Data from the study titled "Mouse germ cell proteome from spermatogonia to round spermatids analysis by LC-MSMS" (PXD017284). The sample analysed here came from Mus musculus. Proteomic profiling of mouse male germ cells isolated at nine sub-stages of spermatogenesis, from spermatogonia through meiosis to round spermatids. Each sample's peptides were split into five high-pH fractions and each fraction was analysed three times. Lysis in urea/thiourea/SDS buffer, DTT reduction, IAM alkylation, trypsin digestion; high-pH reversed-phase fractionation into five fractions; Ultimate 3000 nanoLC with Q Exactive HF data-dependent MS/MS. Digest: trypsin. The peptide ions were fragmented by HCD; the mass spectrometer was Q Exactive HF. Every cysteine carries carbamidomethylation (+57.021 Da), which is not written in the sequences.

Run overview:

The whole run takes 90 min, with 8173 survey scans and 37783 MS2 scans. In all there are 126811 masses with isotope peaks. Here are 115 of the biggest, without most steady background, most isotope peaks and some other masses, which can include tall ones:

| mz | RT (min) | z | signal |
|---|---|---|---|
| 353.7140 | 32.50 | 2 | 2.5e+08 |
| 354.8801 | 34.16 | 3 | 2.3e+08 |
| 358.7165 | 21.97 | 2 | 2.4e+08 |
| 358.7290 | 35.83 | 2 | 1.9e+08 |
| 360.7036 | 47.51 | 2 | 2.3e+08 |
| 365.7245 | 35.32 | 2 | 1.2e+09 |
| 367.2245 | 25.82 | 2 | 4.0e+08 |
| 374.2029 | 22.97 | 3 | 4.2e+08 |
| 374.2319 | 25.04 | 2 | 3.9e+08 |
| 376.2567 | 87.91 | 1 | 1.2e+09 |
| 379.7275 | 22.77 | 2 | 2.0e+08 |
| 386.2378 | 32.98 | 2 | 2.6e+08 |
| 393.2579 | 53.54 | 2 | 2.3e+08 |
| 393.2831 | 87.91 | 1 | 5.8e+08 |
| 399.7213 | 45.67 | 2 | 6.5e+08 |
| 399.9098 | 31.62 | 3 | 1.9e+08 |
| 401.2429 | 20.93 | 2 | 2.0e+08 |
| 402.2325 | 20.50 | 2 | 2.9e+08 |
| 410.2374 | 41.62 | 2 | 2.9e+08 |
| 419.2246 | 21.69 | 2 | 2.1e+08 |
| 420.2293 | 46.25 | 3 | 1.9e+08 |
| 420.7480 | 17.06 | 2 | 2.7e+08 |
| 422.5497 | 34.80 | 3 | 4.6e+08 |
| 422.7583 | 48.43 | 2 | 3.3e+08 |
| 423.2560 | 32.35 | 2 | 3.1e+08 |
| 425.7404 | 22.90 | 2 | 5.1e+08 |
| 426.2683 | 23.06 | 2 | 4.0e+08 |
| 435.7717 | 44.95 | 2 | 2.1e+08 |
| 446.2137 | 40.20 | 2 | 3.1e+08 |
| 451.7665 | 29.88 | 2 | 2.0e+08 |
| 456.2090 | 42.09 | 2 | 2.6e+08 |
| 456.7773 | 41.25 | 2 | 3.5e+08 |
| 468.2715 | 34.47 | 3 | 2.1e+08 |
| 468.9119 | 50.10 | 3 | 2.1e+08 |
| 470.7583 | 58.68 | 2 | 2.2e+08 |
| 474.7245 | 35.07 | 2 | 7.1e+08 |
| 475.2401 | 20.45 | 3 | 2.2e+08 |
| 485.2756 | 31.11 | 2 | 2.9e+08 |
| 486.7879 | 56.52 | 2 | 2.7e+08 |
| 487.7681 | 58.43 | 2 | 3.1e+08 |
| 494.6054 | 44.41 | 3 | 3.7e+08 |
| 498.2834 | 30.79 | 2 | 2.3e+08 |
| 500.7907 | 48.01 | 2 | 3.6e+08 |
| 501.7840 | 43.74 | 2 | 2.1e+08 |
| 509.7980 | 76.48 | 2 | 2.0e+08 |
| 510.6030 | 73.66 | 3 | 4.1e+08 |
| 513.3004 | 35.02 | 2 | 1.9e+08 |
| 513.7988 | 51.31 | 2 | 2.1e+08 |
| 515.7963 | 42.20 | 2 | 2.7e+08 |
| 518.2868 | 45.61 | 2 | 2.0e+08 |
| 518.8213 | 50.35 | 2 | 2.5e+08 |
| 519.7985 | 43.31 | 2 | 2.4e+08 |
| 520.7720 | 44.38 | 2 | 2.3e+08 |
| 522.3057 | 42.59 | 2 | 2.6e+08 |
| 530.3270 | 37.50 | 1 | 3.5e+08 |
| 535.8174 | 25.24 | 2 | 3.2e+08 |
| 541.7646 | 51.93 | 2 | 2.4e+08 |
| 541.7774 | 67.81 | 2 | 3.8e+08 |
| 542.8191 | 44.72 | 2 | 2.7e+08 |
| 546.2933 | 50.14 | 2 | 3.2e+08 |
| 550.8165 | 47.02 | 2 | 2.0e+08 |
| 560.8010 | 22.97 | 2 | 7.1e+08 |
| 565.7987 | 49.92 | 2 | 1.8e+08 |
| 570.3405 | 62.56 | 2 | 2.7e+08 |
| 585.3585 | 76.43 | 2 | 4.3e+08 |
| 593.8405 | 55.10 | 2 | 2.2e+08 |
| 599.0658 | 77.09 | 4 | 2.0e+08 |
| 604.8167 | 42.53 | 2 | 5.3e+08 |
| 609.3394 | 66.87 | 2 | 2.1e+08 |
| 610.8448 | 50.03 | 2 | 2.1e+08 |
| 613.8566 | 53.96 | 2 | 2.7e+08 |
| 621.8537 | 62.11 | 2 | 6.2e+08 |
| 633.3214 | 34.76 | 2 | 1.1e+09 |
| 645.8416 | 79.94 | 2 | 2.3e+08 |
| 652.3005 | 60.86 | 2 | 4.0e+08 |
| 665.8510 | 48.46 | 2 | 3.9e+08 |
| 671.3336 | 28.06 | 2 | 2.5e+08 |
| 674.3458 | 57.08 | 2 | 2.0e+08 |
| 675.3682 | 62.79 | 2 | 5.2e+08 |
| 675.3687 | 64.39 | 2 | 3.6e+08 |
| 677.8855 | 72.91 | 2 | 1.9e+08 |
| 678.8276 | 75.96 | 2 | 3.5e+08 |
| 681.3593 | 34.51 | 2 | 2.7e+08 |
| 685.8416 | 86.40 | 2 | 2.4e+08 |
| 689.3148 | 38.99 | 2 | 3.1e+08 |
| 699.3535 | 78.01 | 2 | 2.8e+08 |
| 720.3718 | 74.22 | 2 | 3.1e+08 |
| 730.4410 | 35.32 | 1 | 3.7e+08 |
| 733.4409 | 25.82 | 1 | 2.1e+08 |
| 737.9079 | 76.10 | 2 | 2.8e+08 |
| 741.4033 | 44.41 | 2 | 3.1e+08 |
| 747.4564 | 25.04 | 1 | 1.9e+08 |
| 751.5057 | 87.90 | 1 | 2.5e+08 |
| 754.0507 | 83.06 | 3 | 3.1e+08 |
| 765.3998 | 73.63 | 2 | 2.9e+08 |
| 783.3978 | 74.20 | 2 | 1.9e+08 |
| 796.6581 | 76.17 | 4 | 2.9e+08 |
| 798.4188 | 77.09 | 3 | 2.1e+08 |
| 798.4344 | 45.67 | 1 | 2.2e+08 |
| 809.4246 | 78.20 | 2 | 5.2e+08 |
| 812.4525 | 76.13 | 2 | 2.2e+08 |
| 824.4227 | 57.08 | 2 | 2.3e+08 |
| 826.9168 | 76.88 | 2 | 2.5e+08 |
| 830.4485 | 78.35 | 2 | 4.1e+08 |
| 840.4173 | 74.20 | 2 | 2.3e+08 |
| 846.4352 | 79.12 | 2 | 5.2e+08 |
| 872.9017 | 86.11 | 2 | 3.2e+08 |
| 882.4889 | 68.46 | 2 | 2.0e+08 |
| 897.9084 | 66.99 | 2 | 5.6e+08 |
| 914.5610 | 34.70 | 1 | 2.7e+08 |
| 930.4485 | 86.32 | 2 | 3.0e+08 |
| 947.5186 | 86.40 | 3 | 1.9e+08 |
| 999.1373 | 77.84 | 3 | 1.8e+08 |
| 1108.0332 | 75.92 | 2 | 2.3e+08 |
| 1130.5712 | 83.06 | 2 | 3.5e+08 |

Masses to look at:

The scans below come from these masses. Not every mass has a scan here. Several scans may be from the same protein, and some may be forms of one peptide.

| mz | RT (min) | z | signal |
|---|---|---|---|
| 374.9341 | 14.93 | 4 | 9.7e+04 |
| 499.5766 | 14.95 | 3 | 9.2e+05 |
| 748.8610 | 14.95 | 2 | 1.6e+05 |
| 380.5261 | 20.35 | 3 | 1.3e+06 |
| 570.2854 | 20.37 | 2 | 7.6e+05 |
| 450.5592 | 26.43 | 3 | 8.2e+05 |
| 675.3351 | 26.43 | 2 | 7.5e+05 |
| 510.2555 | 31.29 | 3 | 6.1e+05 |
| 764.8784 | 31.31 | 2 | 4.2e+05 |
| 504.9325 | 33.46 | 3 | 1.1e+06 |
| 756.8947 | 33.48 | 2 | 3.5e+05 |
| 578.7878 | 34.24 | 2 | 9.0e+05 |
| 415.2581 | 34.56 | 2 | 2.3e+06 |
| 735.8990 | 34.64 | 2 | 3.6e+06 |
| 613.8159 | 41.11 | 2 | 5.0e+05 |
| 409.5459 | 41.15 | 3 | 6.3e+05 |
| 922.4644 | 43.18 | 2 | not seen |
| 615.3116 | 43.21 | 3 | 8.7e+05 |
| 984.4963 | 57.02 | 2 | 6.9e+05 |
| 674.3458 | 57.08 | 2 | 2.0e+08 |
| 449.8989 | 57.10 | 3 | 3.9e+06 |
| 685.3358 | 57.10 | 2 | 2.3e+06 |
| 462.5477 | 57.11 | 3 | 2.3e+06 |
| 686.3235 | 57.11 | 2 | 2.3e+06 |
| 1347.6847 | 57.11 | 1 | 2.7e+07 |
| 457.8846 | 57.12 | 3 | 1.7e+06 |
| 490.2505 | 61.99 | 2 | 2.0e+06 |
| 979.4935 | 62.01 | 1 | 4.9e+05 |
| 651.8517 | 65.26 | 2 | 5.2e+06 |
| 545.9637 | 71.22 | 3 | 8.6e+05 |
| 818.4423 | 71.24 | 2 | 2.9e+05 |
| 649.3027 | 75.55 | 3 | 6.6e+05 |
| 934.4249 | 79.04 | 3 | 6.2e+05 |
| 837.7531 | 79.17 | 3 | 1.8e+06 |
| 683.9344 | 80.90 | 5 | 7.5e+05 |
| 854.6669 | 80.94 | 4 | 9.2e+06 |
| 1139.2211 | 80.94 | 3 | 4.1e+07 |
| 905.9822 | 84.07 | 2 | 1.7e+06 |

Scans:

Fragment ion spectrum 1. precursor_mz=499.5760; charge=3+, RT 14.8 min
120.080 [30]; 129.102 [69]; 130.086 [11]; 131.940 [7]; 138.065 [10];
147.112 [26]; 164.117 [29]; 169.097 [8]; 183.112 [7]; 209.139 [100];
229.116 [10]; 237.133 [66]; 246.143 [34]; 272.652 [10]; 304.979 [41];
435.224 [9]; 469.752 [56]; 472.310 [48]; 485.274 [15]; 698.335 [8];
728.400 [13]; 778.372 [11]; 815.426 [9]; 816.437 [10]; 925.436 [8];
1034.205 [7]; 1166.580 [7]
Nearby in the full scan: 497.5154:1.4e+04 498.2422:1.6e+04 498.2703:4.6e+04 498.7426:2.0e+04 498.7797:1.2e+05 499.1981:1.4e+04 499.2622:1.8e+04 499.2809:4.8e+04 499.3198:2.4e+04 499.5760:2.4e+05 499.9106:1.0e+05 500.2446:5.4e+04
Candidates, best first: {"HVPTHFSQQNSSK": 0.90}
Protein: Zinc finger protein AEBP2 (Aebp2, Q9Z248)
Fragment annotation: 120.08 = Imm-F | 129.10 = y1-H2O | 130.09 = y1-NH3 | 147.11 = y1 | 209.14 = a2 | 237.13 = b2 | 435.22 = y4 | 778.37 = y7 | 925.44 = y8

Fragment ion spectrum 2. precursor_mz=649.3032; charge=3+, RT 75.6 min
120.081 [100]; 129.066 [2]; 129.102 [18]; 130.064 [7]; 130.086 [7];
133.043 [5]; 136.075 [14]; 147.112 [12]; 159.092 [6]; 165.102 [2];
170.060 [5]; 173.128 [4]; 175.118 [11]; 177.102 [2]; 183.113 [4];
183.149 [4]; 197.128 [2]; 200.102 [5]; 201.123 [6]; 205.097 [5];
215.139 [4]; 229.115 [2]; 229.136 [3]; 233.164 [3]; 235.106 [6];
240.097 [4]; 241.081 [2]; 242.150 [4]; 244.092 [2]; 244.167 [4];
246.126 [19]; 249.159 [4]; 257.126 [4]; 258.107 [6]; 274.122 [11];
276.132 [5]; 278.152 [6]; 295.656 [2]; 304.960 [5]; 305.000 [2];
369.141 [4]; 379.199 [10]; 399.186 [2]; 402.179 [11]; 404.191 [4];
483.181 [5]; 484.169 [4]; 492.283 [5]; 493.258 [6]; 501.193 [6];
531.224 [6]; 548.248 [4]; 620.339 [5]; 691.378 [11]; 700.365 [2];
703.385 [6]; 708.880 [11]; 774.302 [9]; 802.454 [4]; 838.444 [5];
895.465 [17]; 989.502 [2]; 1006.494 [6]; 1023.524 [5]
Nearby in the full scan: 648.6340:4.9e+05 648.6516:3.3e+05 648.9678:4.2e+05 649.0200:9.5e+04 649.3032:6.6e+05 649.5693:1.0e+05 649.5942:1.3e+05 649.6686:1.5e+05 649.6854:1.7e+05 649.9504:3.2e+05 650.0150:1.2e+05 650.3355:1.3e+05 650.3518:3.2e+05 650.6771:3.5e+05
Candidates, best first: {"CIQEQDFQGFAQLTMK at M+2": 0.99}
Protein: Diphosphomevalonate decarboxylase (Mvd, Q99JF5)
Fragment annotation: 120.08 = Imm-F | 129.10 = y1-H2O | 130.09 = y1-NH3 | 133.04 = a1 | 147.11 = y1 | 177.10 = GF-CO internal | 197.13 = LT-H2O internal | 200.10 = AQ internal | 205.10 = GF internal | 215.14 = LT internal | 240.10 = QE-H2O internal | 242.15 = IQ internal | 244.09 = QD internal | 246.13 = a2 | 258.11 = QE internal | 274.12 = b2 | 276.13 = FQ internal | 278.15 = y2 | 379.20 = y3 | 402.18 = b3 | 404.19 = QGFA internal | 492.28 = y4 | 501.19 = QEQD internal | 531.22 = b4 | 620.34 = y5 | 691.38 = y6 | 774.30 = b6 | 838.44 = y7 | 895.47 = y8 | 1006.49 = y9-NH3 | 1023.52 = y9

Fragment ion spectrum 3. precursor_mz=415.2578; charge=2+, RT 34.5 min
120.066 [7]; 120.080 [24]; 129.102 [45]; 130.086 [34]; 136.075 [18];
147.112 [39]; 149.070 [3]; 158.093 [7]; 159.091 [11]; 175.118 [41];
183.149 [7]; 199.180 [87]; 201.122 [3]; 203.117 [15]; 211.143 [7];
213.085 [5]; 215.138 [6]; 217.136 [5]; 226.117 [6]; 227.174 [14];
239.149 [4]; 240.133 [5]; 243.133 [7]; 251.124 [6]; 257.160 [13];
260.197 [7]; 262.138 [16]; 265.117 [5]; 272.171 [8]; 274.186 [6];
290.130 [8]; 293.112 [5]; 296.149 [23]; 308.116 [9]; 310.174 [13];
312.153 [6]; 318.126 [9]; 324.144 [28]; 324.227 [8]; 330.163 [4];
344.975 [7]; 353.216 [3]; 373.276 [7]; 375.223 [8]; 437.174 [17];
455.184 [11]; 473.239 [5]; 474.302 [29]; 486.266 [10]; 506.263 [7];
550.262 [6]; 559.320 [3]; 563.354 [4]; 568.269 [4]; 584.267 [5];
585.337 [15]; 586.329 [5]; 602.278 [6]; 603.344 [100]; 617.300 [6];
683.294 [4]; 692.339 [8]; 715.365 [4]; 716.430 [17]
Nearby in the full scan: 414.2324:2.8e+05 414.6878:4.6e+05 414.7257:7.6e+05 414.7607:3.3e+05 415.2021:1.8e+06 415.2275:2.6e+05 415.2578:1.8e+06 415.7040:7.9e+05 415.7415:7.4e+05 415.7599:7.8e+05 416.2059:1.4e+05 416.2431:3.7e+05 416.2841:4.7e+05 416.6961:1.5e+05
Candidates, best first: {"LIETVVR": 0.65, "LLETVVR": 0.30}
Leucine and isoleucine cannot be told apart here.
Protein: Exocyst complex component 6 (Exoc6, Q8R313) (or a close relative)
Fragment annotation (top candidate): 158.09 = y1-NH3 | 175.12 = y1 | 199.18 = a2 | 227.17 = b2 | 257.16 = y2-NH3 | 274.19 = y2 | 312.15 = ETV-H2O internal | 330.16 = ETV internal | 474.30 = y4 | 585.34 = y5-H2O | 603.34 = y5 | 716.43 = y6

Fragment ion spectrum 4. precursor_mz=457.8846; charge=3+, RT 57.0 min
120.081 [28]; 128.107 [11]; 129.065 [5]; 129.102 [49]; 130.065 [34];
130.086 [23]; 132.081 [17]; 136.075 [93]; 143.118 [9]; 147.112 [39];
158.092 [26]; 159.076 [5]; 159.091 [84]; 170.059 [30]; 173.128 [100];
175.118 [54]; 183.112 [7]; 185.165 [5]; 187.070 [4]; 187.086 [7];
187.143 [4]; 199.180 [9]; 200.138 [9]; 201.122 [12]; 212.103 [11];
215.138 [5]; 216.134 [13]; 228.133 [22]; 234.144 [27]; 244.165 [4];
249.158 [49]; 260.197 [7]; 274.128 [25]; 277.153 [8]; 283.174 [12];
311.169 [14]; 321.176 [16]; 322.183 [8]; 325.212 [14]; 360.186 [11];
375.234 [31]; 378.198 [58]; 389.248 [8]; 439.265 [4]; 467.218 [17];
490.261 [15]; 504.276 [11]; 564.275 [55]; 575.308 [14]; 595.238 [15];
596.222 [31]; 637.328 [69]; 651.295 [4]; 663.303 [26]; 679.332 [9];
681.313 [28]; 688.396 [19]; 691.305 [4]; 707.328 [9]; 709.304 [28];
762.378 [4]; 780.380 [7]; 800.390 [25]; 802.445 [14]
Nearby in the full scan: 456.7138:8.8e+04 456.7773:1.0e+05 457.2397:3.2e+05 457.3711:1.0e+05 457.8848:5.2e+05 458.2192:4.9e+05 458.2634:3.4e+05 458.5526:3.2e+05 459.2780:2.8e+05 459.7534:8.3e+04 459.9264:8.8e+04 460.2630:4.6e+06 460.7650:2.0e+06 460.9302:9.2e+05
Candidates, best first: {"SIQADGLVWGSSK with an aluminium ion in place of three protons (+23.958 Da) (unlocalised)": 0.90}
Protein: Elongation factor 1-beta (Eef1b, O70251)
Fragment annotation: 129.10 = y1-H2O | 130.09 = y1-NH3 | 147.11 = y1 | 159.09 = Imm-W | 173.13 = a2 | 183.11 = b2-H2O | 201.12 = b2 | 216.13 = y2-H2O | 234.14 = y2 | 274.13 = y5-NH3 2+ | 311.17 = b3-H2O | 321.18 = y3 | 360.19 = y4-H2O | 378.20 = y4 | 564.28 = y5 | 596.22 = b6 | 681.31 = a7 | 709.30 = b7

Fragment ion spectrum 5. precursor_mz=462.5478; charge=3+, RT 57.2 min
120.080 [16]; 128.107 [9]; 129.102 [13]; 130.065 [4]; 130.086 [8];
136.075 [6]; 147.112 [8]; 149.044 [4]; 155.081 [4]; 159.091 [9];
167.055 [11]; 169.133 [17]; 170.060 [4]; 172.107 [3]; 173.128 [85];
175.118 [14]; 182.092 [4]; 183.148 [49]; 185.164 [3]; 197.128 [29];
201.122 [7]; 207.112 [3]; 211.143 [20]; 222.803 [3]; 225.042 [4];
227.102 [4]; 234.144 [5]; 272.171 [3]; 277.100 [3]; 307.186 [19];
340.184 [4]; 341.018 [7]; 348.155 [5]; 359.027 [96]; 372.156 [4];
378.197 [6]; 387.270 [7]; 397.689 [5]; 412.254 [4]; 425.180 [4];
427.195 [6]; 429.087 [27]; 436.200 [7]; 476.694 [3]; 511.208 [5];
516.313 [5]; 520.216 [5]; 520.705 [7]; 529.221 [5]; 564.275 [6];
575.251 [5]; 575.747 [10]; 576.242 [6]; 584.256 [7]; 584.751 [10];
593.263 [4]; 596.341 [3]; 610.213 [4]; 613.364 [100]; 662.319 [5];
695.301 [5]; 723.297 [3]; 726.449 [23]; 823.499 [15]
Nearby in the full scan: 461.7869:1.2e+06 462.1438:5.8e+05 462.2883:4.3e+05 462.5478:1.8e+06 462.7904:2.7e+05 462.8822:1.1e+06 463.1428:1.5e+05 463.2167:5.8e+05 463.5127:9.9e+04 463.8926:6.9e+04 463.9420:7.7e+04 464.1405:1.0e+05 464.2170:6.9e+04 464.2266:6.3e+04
Against scan 4, this peptide measures about 13.99 Da heavier. The peaks in common include scan 4's b2, y1, y2, y4 and y5. Moved by the same mass: that scan's b6 to 610.21, b7 to 723.30.
Candidates, best first: {"SIQADGLVWGSSK and a calcium ion in place of two protons (+37.947 Da), position not fixed by the fragments": 0.75}
Protein: Elongation factor 1-beta (Eef1b, O70251), if the peptide is right
Fragment annotation: 129.10 = y1-H2O | 130.09 = y1-NH3 | 147.11 = y1 | 159.09 = Imm-W | 173.13 = a2 | 201.12 = b2 | 234.14 = y2 | 378.20 = y4 | 564.28 = y5 | 584.26 = y11-H2O 2+ | 584.75 = y11-NH3 2+ | 593.26 = y11 2+ | 610.21 = b6 | 695.30 = a7 | 723.30 = b7

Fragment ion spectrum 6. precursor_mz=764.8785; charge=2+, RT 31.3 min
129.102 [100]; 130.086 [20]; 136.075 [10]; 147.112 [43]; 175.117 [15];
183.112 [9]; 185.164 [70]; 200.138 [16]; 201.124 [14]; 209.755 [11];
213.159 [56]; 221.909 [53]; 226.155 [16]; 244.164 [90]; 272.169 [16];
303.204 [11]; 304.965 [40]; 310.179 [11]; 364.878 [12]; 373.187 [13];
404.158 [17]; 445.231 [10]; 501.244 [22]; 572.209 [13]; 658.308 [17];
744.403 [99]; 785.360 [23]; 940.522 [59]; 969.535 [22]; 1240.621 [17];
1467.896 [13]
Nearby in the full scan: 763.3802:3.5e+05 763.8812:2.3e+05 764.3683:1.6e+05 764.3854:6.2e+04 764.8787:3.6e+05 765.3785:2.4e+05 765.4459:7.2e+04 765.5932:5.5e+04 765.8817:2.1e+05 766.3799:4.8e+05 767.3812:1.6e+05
Candidates, best first: {"KCN[Deamidated]GQPVPFQQPK": 0.99}
Protein: Lymphocyte-specific helicase (Hells, Q60848)
Fragment annotation: 129.10 = y1-H2O | 130.09 = y1-NH3 | 147.11 = y1 | 226.16 = y2-H2O | 244.16 = y2 | 373.19 = PFQ internal | 404.16 = b3 | 501.24 = PFQQ internal | 572.21 = b5-NH3 | 744.40 = y6 | 785.36 = b7 | 940.52 = y8 | 1240.62 = y11

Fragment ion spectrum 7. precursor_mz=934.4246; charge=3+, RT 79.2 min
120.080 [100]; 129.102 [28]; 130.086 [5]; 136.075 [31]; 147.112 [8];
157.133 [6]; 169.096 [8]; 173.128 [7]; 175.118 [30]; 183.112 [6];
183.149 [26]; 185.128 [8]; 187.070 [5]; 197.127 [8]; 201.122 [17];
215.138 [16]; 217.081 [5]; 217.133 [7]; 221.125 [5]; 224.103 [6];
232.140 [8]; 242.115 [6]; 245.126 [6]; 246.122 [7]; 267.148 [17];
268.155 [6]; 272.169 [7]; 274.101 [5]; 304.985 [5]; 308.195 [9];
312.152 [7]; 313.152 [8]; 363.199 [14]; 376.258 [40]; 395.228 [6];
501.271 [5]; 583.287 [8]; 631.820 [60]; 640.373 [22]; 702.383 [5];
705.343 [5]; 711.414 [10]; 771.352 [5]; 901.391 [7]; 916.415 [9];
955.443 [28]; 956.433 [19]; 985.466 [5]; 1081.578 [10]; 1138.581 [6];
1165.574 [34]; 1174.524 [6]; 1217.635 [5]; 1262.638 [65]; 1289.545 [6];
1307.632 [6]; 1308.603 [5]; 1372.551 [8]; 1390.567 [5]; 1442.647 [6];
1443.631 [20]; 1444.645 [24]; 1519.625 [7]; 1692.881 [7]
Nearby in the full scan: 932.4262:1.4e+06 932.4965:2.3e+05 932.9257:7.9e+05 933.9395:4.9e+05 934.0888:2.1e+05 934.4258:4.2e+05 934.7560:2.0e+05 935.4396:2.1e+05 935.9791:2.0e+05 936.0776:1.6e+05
Candidates, best first: {"DSNQFHATCLDTFPPISYLNDTSR at M+2": 0.90}
Protein: Diphosphomevalonate decarboxylase (Mvd, Q99JF5)
Fragment annotation: 120.08 = Imm-F | 136.08 = Imm-Y | 173.13 = IS-CO internal | 175.12 = y1 | 183.11 = IS-H2O internal | 201.12 = IS internal | 217.08 = DT internal | 245.13 = y2-NH3 | 308.20 = PPI internal | 363.20 = y3 | 395.23 = PPIS internal | 583.29 = y10 2+ | 631.82 = y11 2+ | 705.34 = y6 | 901.39 = b8 | 955.44 = y8 | 1165.57 = y10 | 1262.64 = y11 | 1289.55 = b11 | 1372.55 = b12-H2O | 1390.57 = b12 | 1519.63 = b13-H2O

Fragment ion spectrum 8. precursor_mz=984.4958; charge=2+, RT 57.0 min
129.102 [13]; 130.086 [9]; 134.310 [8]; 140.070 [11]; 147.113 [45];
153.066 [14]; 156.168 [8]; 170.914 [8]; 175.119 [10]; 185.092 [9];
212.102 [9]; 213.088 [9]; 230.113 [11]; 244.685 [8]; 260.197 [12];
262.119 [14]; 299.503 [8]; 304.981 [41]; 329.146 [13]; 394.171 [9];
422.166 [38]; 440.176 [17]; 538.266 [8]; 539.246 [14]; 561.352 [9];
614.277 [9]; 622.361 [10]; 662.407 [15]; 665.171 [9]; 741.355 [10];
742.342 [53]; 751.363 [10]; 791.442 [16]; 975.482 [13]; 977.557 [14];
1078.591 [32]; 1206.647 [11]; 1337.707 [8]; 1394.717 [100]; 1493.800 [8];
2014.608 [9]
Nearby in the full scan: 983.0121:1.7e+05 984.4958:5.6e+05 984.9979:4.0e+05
Candidates, best first: {"QTGSTVGMQTSVETSTLLK": 0.99}
Protein: Diphosphomevalonate decarboxylase (Mvd, Q99JF5)
Fragment annotation: 129.10 = y1-H2O | 130.09 = y1-NH3 | 147.11 = y1 | 212.10 = b2-H2O | 213.09 = b2-NH3 | 230.11 = b2 | 260.20 = y2 | 561.35 = y5 | 614.28 = b7-NH3 | 662.41 = y6 | 791.44 = y7 | 975.48 = precursor-H2O 2+ | 977.56 = y9 | 1078.59 = y10 | 1206.65 = y11 | 1337.71 = y12 | 1394.72 = y13 | 1493.80 = y14

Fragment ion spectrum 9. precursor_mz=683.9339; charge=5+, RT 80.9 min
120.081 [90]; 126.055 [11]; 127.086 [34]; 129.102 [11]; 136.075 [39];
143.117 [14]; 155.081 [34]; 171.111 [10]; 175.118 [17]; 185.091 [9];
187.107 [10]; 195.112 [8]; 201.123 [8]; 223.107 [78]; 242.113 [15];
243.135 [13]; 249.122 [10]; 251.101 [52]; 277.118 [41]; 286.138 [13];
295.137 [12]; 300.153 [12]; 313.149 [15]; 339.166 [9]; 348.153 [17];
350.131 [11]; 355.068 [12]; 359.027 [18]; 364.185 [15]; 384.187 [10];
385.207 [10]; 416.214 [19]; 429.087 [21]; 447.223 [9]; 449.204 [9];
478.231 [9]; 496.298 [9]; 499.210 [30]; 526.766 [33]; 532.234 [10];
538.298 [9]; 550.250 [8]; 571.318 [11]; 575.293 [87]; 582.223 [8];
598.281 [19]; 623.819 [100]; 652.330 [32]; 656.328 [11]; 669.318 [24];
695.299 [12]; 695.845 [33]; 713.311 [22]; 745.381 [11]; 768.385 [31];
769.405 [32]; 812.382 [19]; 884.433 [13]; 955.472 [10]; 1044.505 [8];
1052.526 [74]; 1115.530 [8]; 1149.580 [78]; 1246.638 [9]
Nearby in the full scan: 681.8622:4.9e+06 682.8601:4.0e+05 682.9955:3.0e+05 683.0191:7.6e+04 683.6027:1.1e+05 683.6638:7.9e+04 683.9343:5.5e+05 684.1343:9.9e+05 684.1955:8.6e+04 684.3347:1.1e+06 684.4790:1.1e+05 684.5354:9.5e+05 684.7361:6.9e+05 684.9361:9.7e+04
Candidates, best first: {"SYIEGYVPSQADVAVFEAVSGPPPADLCHALR": 0.99}
Protein: Elongation factor 1-beta (Eef1b, O70251)
Fragment annotation: 120.08 = Imm-F | 127.09 = GP-CO internal | 136.08 = Imm-Y | 143.12 = VA-CO internal | 155.08 = GP internal | 171.11 = VA internal | 175.12 = y1 | 185.09 = PS internal | 187.11 = VS internal | 195.11 = PP internal | 223.11 = a2 | 242.11 = SGP internal | 243.14 = IE internal | 249.12 = FE-CO internal | 251.10 = b2 | 277.12 = FE internal | 286.14 = ADV internal | 295.14 = PSQ-H2O internal | 300.15 = IEG internal | 313.15 = PSQ internal | 339.17 = SGPP internal | 348.15 = FEA internal | 350.13 = EGY internal | 364.19 = b3 | 384.19 = PSQA internal | 385.21 = y6 2+ | 416.21 = y11 3+ | 447.22 = YVPS internal | 449.20 = EGYV internal | 478.23 = PPPAD internal | 496.30 = y4 | 499.21 = PSQAD internal | 526.77 = y9 2+ | 532.23 = b5-H2O | 550.25 = b5 | 575.29 = y10 2+ | 598.28 = PSQADV internal | 623.82 = y11 2+ | 652.33 = y12 2+ | 656.33 = y5 | 695.30 = b6-H2O | 695.85 = y13 2+ | 713.31 = b6 | 745.38 = y14 2+ | 769.41 = y6 | 812.38 = b7 | 884.43 = y7 | 955.47 = y8 | 1052.53 = y9 | 1149.58 = y10 | 1246.64 = y11

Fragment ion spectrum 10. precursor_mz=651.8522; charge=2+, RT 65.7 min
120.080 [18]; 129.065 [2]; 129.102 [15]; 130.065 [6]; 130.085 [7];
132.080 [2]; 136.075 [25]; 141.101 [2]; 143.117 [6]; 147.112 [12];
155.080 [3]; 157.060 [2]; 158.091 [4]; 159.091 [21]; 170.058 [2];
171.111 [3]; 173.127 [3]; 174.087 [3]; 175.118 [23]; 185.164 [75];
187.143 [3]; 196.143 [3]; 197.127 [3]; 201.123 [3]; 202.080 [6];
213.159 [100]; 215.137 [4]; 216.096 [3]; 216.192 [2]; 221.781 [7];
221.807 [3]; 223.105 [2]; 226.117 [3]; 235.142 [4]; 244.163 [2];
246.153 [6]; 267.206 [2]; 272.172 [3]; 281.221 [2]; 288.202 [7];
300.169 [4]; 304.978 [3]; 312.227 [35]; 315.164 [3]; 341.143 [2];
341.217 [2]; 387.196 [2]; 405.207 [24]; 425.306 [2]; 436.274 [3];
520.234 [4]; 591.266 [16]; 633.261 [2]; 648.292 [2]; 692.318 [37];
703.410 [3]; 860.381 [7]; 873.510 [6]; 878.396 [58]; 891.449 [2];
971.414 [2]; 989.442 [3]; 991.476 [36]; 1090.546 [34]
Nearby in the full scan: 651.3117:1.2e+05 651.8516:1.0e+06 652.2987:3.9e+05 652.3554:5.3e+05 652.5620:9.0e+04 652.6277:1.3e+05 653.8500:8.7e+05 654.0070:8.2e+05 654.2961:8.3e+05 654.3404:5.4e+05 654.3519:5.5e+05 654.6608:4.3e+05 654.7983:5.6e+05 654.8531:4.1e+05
Candidates, best first: {"VIVLWTAN[Deamidated]TER": 0.99}
Protein: Inositol-3-phosphate synthase 1 (Isyna1, Q9JHU9)
Fragment annotation: 158.09 = y1-NH3 | 159.09 = Imm-W | 175.12 = y1 | 185.16 = a2 | 213.16 = b2 | 272.17 = LW-CO internal | 300.17 = LW internal | 312.23 = b3 | 387.20 = y3-H2O | 405.21 = y3 | 425.31 = b4 | 520.23 = y4 | 591.27 = y5 | 692.32 = y6 | 860.38 = y7-H2O | 878.40 = y7 | 991.48 = y8 | 1090.55 = y9

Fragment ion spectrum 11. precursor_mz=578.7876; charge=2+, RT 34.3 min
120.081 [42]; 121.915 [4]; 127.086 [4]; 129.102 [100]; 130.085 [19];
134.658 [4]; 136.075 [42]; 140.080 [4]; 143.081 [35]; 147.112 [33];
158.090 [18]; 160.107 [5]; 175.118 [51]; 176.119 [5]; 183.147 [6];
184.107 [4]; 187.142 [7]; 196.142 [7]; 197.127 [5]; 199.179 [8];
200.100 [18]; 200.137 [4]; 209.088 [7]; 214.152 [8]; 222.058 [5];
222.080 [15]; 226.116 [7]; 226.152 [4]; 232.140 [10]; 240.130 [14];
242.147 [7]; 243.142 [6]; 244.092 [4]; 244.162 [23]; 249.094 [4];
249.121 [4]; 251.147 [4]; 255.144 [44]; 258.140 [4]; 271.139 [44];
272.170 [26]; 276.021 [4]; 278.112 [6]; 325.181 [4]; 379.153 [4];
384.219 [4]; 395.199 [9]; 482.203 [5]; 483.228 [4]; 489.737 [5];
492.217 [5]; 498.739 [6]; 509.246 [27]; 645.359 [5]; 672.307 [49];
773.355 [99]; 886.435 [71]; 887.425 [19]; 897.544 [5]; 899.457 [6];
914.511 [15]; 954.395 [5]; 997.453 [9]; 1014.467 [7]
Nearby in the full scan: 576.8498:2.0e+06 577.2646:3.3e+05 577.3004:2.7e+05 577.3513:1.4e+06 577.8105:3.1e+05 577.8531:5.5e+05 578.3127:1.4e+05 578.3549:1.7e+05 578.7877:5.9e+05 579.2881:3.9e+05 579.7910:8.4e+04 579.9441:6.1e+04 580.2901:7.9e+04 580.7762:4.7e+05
Candidates, best first: {"AAQLTYNYGR": 0.99}
Protein: Transcriptional repressor NF-X1 (Nfx1, B1AY10)
Fragment annotation: 136.08 = Imm-Y | 143.08 = b2 | 158.09 = y1-NH3 | 175.12 = y1 | 200.10 = AQ internal | 214.15 = QL-CO internal | 232.14 = y2 | 242.15 = QL internal | 243.14 = a3 | 271.14 = b3 | 278.11 = YN internal | 384.22 = b4 | 395.20 = y3 | 492.22 = y4-NH3 | 498.74 = y8-H2O 2+ | 509.25 = y4 | 672.31 = y5 | 773.36 = y6 | 886.44 = y7

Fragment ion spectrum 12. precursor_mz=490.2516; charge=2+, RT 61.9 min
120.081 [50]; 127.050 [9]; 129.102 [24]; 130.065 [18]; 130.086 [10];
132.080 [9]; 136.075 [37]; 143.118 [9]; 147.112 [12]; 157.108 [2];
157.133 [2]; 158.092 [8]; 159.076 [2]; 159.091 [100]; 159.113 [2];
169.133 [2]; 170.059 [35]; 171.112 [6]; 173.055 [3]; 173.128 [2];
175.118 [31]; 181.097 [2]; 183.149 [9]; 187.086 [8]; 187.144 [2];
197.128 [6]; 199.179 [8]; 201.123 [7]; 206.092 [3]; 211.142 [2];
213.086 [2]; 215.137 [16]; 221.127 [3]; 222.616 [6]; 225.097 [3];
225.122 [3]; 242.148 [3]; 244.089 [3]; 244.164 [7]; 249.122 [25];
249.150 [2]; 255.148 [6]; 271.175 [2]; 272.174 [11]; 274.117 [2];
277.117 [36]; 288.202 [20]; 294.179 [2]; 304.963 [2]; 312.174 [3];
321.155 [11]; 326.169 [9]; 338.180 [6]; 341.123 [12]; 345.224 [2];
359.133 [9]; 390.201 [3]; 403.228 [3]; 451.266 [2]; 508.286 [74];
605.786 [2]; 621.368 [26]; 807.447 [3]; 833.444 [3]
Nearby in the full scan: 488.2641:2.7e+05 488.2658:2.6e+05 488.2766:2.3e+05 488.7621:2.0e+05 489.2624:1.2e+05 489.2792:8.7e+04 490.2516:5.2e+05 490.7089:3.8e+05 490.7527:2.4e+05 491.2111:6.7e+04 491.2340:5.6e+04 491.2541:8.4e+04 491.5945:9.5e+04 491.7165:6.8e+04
Candidates, best first: {"GDWIGLYR": 0.90, "GDWLGLYR": 0.05}
Leucine and isoleucine cannot be told apart here.
Protein: Protein DENND6A (Dennd6a, Q8BH65) (or a close relative)
Fragment annotation (top candidate): 136.08 = Imm-Y | 143.12 = IG-CO internal | 157.11 = y1-H2O | 158.09 = y1-NH3 | 159.09 = Imm-W | 171.11 = IG internal | 173.06 = b2 | 175.12 = y1 | 321.16 = y2-NH3 | 338.18 = y2 | 341.12 = b3-H2O | 359.13 = b3 | 451.27 = y3 | 508.29 = y4 | 621.37 = y5 | 807.45 = y6

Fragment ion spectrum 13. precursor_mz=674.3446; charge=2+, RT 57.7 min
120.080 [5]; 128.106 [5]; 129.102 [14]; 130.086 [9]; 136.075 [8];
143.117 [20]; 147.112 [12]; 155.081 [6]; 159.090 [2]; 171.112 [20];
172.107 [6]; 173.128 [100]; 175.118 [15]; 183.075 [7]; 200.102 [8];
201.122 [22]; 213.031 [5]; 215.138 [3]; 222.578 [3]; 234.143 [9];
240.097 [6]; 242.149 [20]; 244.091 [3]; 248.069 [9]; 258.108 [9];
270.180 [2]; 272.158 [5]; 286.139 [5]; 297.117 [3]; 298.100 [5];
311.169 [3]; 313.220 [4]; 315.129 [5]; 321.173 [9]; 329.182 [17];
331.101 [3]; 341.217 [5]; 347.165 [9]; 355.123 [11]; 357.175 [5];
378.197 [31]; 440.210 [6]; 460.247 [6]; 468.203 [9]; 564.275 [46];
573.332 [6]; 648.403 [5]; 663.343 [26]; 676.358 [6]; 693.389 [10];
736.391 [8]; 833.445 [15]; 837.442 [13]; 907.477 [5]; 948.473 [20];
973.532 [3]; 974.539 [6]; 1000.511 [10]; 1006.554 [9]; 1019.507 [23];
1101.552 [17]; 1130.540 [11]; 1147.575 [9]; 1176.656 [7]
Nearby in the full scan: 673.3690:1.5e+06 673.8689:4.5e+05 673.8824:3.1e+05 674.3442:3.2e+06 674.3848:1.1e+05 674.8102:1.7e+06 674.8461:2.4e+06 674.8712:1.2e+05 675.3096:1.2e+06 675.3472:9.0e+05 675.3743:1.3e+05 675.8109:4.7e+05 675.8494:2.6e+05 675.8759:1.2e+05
Compared with scan 4, this peptide measures about 23.96 Da lighter. Shared peaks include that scan's b2, y1, y2, y3, y4 and y5.
Candidates, best first: {"SIQADGLVWGSSK": 0.99}
Protein: Elongation factor 1-beta (Eef1b, O70251)
Fragment annotation: 129.10 = y1-H2O | 130.09 = y1-NH3 | 143.12 = GL-CO internal | 147.11 = y1 | 159.09 = Imm-W | 171.11 = GL internal | 172.11 = QA-CO internal | 173.13 = a2 | 200.10 = QA internal | 201.12 = b2 | 234.14 = y2 | 242.15 = IQ internal | 244.09 = ADG internal | 270.18 = GLV internal | 286.14 = DGL internal | 311.17 = b3-H2O | 315.13 = QAD internal | 321.17 = y3 | 329.18 = b3 | 357.18 = ADGL internal | 378.20 = y4 | 564.28 = y5 | 663.34 = y6 | 833.45 = y8 | 948.47 = y9 | 1019.51 = y10 | 1130.54 = y11-NH3 | 1147.58 = y11

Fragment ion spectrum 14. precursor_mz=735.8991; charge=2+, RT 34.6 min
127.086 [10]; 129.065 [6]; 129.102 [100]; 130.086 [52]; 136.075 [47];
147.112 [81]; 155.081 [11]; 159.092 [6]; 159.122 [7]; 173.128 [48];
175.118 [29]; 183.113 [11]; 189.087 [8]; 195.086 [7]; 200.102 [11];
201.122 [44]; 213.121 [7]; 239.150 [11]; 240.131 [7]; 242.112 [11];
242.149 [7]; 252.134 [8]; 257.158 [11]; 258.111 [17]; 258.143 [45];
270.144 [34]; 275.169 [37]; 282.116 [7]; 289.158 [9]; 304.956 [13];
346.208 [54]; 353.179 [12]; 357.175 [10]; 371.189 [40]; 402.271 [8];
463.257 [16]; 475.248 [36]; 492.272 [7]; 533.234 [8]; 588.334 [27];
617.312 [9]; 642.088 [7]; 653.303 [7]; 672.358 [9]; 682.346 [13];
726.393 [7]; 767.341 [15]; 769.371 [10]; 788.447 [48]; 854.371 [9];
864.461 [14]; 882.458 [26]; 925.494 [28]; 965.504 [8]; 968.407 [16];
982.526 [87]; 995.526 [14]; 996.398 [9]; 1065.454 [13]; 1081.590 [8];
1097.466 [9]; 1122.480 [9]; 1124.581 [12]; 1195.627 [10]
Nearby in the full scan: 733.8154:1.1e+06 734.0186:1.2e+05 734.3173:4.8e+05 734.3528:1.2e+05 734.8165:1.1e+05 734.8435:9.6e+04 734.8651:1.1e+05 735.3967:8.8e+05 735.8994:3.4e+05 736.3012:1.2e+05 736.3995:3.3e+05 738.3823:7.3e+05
Candidates, best first: {"LSSTVGHSLIEAQK at M+1": 0.99}
Protein: Histone deacetylase 4 (Hdac4, Q6NZM9)
Fragment annotation: 129.10 = y1-H2O | 130.09 = y1-NH3 | 147.11 = y1 | 173.13 = a2 | 183.11 = b2-H2O | 189.09 = ST internal | 195.09 = GH internal | 200.10 = AQ internal | 201.12 = b2 | 257.16 = y2-H2O | 258.14 = y2-NH3 | 270.14 = b3-H2O | 275.17 = y2 | 282.12 = GHS internal | 346.21 = y3 | 371.19 = b4-H2O | 463.26 = y8 2+ | 475.25 = y4 | 588.33 = y5 | 682.35 = b7 | 726.39 = precursor-H2O 2+ | 769.37 = b8 | 788.45 = y7 | 864.46 = b9-H2O | 882.46 = b9 | 925.49 = y8 | 965.50 = y9-NH3 | 982.53 = y9 | 1081.59 = y10 | 1124.58 = b11 | 1195.63 = b12

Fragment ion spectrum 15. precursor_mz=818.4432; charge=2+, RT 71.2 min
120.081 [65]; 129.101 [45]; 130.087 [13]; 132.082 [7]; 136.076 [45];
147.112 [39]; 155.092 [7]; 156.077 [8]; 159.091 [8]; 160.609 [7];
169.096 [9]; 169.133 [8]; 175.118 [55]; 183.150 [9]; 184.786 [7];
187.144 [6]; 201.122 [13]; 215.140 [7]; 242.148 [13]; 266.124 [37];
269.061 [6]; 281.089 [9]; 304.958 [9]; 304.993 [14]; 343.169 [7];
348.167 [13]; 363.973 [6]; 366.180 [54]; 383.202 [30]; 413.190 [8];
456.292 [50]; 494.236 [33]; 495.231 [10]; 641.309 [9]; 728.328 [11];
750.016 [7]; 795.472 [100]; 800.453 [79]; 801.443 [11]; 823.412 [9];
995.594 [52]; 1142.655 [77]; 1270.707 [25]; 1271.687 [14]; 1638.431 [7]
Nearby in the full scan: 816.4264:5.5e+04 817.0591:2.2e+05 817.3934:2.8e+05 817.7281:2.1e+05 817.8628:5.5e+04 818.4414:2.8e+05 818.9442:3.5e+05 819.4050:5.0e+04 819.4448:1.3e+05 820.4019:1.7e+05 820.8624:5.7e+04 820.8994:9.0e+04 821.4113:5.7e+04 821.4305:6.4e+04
Candidates, best first: {"LDHQFSLPLEPALR": 0.99}
Protein: Histone deacetylase 4 (Hdac4, Q6NZM9)
Fragment annotation: 120.08 = Imm-F | 169.10 = PA internal | 175.12 = y1 | 201.12 = a2 | 266.12 = HQ internal | 348.17 = b3-H2O | 366.18 = b3 | 413.19 = HQF internal | 456.29 = y4 | 494.24 = b4 | 641.31 = b5 | 728.33 = b6 | 795.47 = y7 | 823.41 = b7-H2O | 995.59 = y9 | 1142.66 = y10 | 1270.71 = y11

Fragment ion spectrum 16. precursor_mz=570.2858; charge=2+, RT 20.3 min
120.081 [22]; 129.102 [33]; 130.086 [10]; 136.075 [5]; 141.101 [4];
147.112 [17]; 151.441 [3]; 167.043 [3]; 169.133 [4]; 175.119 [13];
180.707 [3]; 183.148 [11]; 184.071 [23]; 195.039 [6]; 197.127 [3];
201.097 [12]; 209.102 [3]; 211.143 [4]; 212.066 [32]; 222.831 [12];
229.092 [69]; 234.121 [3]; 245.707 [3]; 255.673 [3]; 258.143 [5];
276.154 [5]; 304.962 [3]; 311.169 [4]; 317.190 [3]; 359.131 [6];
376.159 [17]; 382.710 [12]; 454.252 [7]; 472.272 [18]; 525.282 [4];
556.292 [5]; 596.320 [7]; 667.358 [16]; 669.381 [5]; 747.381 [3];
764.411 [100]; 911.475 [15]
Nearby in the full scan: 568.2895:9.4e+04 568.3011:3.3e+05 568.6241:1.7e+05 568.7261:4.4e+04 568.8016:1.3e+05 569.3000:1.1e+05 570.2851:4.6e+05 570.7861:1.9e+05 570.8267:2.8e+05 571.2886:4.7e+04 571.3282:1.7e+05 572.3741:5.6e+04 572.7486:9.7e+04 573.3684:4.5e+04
Candidates, best first: {"NNFPAAAHAAR": 0.99}
Protein: Centrosomal protein of 97 kDa (Cep97, Q9CZ62)
Fragment annotation: 120.08 = Imm-F | 175.12 = y1 | 201.10 = a2 | 209.10 = AH internal | 212.07 = b2-NH3 | 229.09 = b2 | 311.17 = PAAA internal | 317.19 = y3 | 359.13 = b3-NH3 | 376.16 = b3 | 382.71 = y8 2+ | 454.25 = y4 | 525.28 = y5 | 596.32 = y6 | 667.36 = y7 | 747.38 = y8-NH3 | 764.41 = y8 | 911.48 = y9

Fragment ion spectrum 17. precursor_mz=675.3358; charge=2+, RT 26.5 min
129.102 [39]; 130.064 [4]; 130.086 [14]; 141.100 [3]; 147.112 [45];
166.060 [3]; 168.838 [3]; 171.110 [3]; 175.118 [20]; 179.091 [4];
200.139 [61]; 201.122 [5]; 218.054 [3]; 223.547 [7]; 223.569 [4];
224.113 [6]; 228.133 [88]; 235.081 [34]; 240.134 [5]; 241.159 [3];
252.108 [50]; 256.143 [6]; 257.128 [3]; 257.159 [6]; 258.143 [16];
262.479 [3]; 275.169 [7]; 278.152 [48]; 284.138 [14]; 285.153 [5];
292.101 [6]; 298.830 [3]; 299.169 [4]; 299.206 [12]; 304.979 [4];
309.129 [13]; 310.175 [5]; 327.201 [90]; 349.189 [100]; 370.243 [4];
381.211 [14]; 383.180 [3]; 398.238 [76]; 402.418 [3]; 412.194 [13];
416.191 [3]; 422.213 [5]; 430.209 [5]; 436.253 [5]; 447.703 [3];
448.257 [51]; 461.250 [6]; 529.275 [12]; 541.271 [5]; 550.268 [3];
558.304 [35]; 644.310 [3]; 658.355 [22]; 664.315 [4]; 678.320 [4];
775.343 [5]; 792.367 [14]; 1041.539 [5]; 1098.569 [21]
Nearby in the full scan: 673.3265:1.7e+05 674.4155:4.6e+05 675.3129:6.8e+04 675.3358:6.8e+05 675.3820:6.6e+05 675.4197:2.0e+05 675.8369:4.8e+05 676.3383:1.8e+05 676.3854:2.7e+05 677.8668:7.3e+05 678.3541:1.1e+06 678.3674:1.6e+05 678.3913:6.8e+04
Candidates, best first: {"NHGLQNQPWQK": 0.99}
Protein: Transcriptional repressor NF-X1 (Nfx1, B1AY10)
Fragment annotation: 129.10 = y1-H2O | 130.09 = y1-NH3 | 147.11 = y1 | 224.11 = a2 | 235.08 = b2-NH3 | 252.11 = b2 | 257.16 = y2-H2O | 258.14 = y2-NH3 | 275.17 = y2 | 292.10 = b3-NH3 | 299.17 = GLQ internal | 309.13 = b3 | 412.19 = QPW internal | 422.21 = b4 | 461.25 = y3 | 541.27 = y4-NH3 | 550.27 = b5 | 558.30 = y4 | 664.32 = b6 | 775.34 = b7-NH3 | 792.37 = b7 | 1041.54 = y8 | 1098.57 = y9

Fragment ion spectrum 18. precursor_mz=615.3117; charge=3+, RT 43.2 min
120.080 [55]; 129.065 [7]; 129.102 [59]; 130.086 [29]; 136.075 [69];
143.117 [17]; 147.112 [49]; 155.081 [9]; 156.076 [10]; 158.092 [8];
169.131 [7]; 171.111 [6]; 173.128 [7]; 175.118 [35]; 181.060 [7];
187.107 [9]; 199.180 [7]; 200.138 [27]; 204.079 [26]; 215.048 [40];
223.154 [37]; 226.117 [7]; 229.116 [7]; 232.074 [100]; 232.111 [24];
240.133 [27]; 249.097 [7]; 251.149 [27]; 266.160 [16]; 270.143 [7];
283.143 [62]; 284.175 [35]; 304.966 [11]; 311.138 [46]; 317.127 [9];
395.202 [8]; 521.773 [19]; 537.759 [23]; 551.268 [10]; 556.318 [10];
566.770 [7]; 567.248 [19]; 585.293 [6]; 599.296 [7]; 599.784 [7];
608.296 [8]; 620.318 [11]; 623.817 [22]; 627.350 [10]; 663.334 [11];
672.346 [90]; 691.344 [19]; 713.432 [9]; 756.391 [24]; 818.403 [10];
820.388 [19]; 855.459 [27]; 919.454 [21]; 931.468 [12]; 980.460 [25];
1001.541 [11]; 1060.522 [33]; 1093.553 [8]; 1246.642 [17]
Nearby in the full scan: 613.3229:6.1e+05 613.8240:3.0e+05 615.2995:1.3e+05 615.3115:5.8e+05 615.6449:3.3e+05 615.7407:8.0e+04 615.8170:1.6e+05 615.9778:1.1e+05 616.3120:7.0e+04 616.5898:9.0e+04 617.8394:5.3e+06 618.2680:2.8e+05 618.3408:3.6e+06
Candidates, best first: {"ACVGLPPQNHMLLEHK": 0.90}
Protein: Inositol-3-phosphate synthase 1 (Isyna1, Q9JHU9)
Fragment annotation: 129.10 = y1-H2O | 130.09 = y1-NH3 | 147.11 = y1 | 204.08 = a2 | 232.07 = b2 | 266.16 = y2-H2O | 317.13 = CVG internal | 395.20 = y3-H2O | 537.76 = b10 2+ | 623.82 = y10 2+ | 663.33 = y11-H2O 2+ | 672.35 = y11 2+ | 1246.64 = y10

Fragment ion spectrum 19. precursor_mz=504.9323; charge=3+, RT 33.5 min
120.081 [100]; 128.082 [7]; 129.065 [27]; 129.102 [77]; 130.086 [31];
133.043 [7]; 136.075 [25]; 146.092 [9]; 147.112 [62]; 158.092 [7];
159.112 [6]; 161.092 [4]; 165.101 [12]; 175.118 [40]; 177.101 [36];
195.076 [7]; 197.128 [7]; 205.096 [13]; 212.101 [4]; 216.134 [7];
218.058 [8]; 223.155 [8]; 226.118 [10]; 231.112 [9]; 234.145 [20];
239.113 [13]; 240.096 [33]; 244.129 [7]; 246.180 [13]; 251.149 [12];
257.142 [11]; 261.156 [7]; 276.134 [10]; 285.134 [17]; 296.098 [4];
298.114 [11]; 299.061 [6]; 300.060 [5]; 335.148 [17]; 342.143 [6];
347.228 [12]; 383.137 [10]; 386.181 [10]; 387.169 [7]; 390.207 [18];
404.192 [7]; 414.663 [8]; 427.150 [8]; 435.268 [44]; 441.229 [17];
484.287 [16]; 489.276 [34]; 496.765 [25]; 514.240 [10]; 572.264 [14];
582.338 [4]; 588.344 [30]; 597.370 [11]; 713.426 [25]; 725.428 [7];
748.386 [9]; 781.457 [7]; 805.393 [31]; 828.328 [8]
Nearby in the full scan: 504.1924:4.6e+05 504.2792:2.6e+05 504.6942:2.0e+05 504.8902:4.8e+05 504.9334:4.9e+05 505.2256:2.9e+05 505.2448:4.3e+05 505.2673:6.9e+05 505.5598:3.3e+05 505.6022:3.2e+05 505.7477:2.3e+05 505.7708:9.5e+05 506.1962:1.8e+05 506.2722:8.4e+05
Candidates, best first: {"QQFQQQQLHLSK": 0.99}
Protein: Histone deacetylase 4 (Hdac4, Q6NZM9)
Fragment annotation: 120.08 = Imm-F | 129.10 = y1-H2O | 130.09 = y1-NH3 | 147.11 = y1 | 216.13 = y2-H2O | 234.15 = y2 | 239.11 = b2-H2O | 240.10 = b2-NH3 | 347.23 = y3 | 386.18 = b3-H2O | 387.17 = b3-NH3 | 404.19 = b3 | 484.29 = y4 | 514.24 = b4-H2O | 597.37 = y5 | 725.43 = y6

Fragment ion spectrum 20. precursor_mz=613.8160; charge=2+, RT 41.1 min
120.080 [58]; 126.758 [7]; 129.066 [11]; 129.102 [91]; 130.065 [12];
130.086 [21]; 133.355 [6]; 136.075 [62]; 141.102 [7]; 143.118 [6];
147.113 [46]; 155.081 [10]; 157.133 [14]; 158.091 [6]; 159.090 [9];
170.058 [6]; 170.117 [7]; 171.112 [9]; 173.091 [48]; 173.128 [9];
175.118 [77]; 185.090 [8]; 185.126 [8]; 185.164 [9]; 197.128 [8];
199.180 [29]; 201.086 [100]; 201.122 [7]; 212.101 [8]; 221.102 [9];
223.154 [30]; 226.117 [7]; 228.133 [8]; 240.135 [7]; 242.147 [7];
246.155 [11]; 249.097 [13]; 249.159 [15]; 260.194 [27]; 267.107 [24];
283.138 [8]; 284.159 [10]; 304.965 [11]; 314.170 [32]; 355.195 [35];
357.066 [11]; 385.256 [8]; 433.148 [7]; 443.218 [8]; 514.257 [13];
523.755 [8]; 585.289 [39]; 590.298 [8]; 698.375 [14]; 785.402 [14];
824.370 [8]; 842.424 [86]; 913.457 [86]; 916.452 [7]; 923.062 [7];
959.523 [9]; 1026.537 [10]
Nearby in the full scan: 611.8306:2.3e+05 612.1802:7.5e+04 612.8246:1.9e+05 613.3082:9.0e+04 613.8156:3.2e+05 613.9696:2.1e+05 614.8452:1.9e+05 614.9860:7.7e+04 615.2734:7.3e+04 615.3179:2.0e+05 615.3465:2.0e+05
Candidates, best first: {"AEIAGSIAAHMR": 0.99}
Protein: Protein SCO1 homolog, mitochondrial (Sco1, Q5SUC9)
Fragment annotation: 129.07 = AG internal | 157.13 = IA-CO internal | 158.09 = y1-NH3 | 173.09 = a2 | 173.13 = SI-CO internal | 175.12 = y1 | 185.13 = IA internal | 201.09 = b2 | 201.12 = SI internal | 242.15 = IAG internal | 314.17 = b3 | 443.22 = y3 | 514.26 = y4 | 585.29 = y5 | 698.38 = y6 | 785.40 = y7 | 842.42 = y8 | 913.46 = y9 | 1026.54 = y10

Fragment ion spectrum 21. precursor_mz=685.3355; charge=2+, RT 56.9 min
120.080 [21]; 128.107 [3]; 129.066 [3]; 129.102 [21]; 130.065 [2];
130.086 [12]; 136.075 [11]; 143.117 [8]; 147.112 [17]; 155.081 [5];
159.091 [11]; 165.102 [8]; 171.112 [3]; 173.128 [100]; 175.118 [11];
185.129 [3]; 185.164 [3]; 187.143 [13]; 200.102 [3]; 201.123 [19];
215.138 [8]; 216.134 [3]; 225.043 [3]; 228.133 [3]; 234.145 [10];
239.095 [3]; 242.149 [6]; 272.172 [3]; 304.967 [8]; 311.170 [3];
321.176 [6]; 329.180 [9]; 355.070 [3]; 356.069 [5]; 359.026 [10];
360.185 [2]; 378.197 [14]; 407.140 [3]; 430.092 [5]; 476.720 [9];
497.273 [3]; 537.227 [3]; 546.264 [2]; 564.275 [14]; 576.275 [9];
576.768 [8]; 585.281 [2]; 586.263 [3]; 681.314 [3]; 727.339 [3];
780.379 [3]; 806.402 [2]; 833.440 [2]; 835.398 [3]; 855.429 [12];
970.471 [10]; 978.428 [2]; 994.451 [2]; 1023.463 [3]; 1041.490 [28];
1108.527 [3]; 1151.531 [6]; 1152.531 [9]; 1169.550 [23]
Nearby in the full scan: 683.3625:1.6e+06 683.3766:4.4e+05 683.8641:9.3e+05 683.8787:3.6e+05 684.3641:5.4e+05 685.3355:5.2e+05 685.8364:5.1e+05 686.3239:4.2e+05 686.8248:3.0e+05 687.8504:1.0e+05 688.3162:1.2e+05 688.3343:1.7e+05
Compared with scan 13, the neutral mass is about 21.98 Da heavier. Recurring here: that scan's b2, b3, y1, y2, y3, y4, y5 and y8. Moved by the same mass: scan 13's y10 to 1041.49, y11 to 1169.55.
Candidates, best first: {"SIQADGLVWGSSK + a sodium ion in place of a proton (+21.982 Da) (site open)": 0.90}
Protein: Elongation factor 1-beta (Eef1b, O70251)
Fragment annotation: 129.10 = y1-H2O | 130.09 = y1-NH3 | 143.12 = GL-CO internal | 147.11 = y1 | 159.09 = Imm-W | 171.11 = GL internal | 173.13 = a2 | 200.10 = QA internal | 201.12 = b2 | 216.13 = y2-H2O | 234.15 = y2 | 242.15 = IQ internal | 311.17 = b3-H2O | 321.18 = y3 | 329.18 = b3 | 360.19 = y4-H2O | 378.20 = y4 | 476.72 = y9-H2O 2+ | 537.23 = b5 | 546.26 = y5-H2O | 564.28 = y5 | 576.28 = y11-H2O 2+ | 576.77 = y11-NH3 2+ | 585.28 = y11 2+ | 806.40 = b8 | 833.44 = y8 | 1041.49 = y10 | 1151.53 = y11-H2O | 1152.53 = y11-NH3 | 1169.55 = y11

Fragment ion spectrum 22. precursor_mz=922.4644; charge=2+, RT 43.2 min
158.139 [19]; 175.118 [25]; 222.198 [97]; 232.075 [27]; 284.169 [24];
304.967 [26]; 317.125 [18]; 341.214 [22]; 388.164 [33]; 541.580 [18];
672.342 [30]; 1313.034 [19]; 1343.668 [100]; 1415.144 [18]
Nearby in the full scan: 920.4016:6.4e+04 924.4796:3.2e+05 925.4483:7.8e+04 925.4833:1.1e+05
Candidates, best first: {"ACVGLPPQNHMLLEHK": 0.90}
Protein: Inositol-3-phosphate synthase 1 (Isyna1, Q9JHU9)
Fragment annotation: 232.08 = b2 | 284.17 = y2 | 317.13 = CVG internal | 388.16 = b4 | 672.34 = y11 2+ | 1343.67 = y11

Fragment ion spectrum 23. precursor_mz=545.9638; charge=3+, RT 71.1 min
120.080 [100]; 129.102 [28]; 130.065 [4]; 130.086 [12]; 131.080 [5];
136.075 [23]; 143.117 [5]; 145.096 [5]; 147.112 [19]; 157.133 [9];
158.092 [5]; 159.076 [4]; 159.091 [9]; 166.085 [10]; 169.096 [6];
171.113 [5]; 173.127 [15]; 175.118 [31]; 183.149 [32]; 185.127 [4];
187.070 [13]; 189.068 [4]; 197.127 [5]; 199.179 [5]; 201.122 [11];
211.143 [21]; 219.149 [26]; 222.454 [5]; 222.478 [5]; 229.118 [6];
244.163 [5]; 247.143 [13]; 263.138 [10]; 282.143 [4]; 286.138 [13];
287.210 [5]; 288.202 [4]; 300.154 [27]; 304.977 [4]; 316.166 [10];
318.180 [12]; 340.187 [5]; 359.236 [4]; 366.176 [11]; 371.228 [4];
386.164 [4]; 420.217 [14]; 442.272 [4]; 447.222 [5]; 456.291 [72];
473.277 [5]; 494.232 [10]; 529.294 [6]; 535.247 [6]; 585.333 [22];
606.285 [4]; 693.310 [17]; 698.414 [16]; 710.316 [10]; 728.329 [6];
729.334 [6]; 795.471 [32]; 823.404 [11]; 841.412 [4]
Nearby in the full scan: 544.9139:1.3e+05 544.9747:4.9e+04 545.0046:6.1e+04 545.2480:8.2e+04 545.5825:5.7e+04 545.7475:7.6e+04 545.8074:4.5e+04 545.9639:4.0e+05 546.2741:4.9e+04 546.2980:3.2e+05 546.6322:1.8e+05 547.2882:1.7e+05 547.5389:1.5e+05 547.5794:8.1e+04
Same neutral mass as scan 15, in a different charge state and at about the same time. Recurring here: that scan's b3, b4, b6, y1, y4 and y7.
Candidates, best first: {"LDHQFSLPLEPALR": 0.99}
Protein: Histone deacetylase 4 (Hdac4, Q6NZM9)
Fragment annotation: 120.08 = Imm-F | 157.13 = AL-CO internal | 158.09 = y1-NH3 | 169.10 = PA internal | 175.12 = y1 | 183.15 = LP-CO internal | 185.13 = AL internal | 201.12 = a2 | 211.14 = LP internal | 229.12 = b2 | 288.20 = y2 | 340.19 = PLE internal | 359.24 = y3 | 366.18 = b3 | 456.29 = y4 | 494.23 = b4 | 585.33 = y5 | 698.41 = y6 | 710.32 = b6-H2O | 728.33 = b6 | 795.47 = y7 | 823.40 = b7-H2O | 841.41 = b7

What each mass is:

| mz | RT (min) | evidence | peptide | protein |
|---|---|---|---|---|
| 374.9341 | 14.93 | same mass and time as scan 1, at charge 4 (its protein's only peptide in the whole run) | HVPTHFSQQNSSK | Aebp2 (rests on one peptide) |
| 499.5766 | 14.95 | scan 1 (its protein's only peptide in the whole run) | HVPTHFSQQNSSK | Aebp2 (rests on one peptide) |
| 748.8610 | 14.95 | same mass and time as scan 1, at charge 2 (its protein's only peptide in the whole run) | HVPTHFSQQNSSK | Aebp2 (rests on one peptide) |
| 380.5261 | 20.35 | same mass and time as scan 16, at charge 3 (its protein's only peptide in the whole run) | NNFPAAAHAAR | Cep97 (rests on one peptide) |
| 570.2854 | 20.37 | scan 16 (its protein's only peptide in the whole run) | NNFPAAAHAAR | Cep97 (rests on one peptide) |
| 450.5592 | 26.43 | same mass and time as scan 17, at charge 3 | NHGLQNQPWQK | Nfx1 |
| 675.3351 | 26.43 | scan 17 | NHGLQNQPWQK | Nfx1 |
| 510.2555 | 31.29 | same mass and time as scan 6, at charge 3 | KCN[Deamidated]GQPVPFQQPK | Hells |
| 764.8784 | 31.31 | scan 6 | KCN[Deamidated]GQPVPFQQPK | Hells |
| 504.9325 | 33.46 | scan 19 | QQFQQQQLHLSK | Hdac4 |
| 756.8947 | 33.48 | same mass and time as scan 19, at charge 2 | QQFQQQQLHLSK | Hdac4 |
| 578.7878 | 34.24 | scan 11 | AAQLTYNYGR | Nfx1 |
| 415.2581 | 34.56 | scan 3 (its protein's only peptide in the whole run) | LIETVVR (I or L uncertain) | Exoc6 (or a close relative) (rests on one peptide) |
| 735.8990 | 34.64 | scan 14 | LSSTVGHSLIEAQK at M+1 | Hdac4 |
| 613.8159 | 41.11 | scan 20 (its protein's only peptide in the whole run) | AEIAGSIAAHMR | Sco1 (rests on one peptide) |
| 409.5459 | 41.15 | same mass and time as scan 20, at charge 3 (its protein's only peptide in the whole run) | AEIAGSIAAHMR | Sco1 (rests on one peptide) |
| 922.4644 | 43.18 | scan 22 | ACVGLPPQNHMLLEHK | Isyna1 |
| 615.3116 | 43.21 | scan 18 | ACVGLPPQNHMLLEHK | Isyna1 |
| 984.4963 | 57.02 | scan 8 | QTGSTVGMQTSVETSTLLK | Mvd |
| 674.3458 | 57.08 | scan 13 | SIQADGLVWGSSK | Eef1b |
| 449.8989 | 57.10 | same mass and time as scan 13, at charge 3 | SIQADGLVWGSSK | Eef1b |
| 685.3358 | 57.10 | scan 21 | SIQADGLVWGSSK and a sodium ion in place of a proton (+21.982 Da), position not fixed by the fragments | Eef1b |
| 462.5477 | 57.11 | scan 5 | SIQADGLVWGSSK + a calcium ion in place of two protons (+37.947 Da) (site open) (uncertain) | Eef1b, if the peptide is right |
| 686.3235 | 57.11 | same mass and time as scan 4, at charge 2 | SIQADGLVWGSSK plus an aluminium ion in place of three protons (+23.958 Da), site not determined | Eef1b |
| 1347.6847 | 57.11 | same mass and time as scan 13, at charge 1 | SIQADGLVWGSSK | Eef1b |
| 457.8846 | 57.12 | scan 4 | SIQADGLVWGSSK plus an aluminium ion in place of three protons (+23.958 Da), site not determined | Eef1b |
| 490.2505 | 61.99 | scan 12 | GDWIGLYR | Dennd6a (or a close relative) |
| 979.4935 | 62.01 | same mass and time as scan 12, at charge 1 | GDWIGLYR | Dennd6a (or a close relative) |
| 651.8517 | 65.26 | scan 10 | VIVLWTAN[Deamidated]TER | Isyna1 |
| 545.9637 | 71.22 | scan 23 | LDHQFSLPLEPALR | Hdac4 |
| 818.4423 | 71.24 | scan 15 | LDHQFSLPLEPALR | Hdac4 |
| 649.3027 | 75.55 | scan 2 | CIQEQDFQGFAQLTMK at M+2 | Mvd |
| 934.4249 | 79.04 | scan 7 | DSNQFHATCLDTFPPISYLNDTSR at M+2 | Mvd |
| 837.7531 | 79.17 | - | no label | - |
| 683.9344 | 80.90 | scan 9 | SYIEGYVPSQADVAVFEAVSGPPPADLCHALR | Eef1b |
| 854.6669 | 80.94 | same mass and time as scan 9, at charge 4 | SYIEGYVPSQADVAVFEAVSGPPPADLCHALR | Eef1b |
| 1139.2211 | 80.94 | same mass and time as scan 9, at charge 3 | SYIEGYVPSQADVAVFEAVSGPPPADLCHALR | Eef1b |
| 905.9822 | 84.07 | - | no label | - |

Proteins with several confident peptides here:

- Scans 2, 7 and 8: 3 peptides of Diphosphomevalonate decarboxylase (Mvd, Q99JF5). These scans cover residues 209-227 and 244-283 of its 401 residues.
- Scans 4, 9, 13 and 21: 2 peptides of Elongation factor 1-beta (Eef1b, O70251). These scans cover residues 23-54 and 164-176 of its 225 residues. Scan 5 may belong here too.
- Scans 10, 18 and 22: 2 peptides of Inositol-3-phosphate synthase 1 (Isyna1, Q9JHU9). These scans cover residues 223-233 and 492-507 of its 557 residues.
- Scans 11 and 17: 2 peptides of Transcriptional repressor NF-X1 (Nfx1, B1AY10). These scans cover residues 95-105 and 168-177 of its 1114 residues.
- Scans 14, 15, 19 and 23: 3 peptides of Histone deacetylase 4 (Hdac4, Q6NZM9). These scans cover residues 53-66, 493-504 and 1026-1039 of its 1076 residues.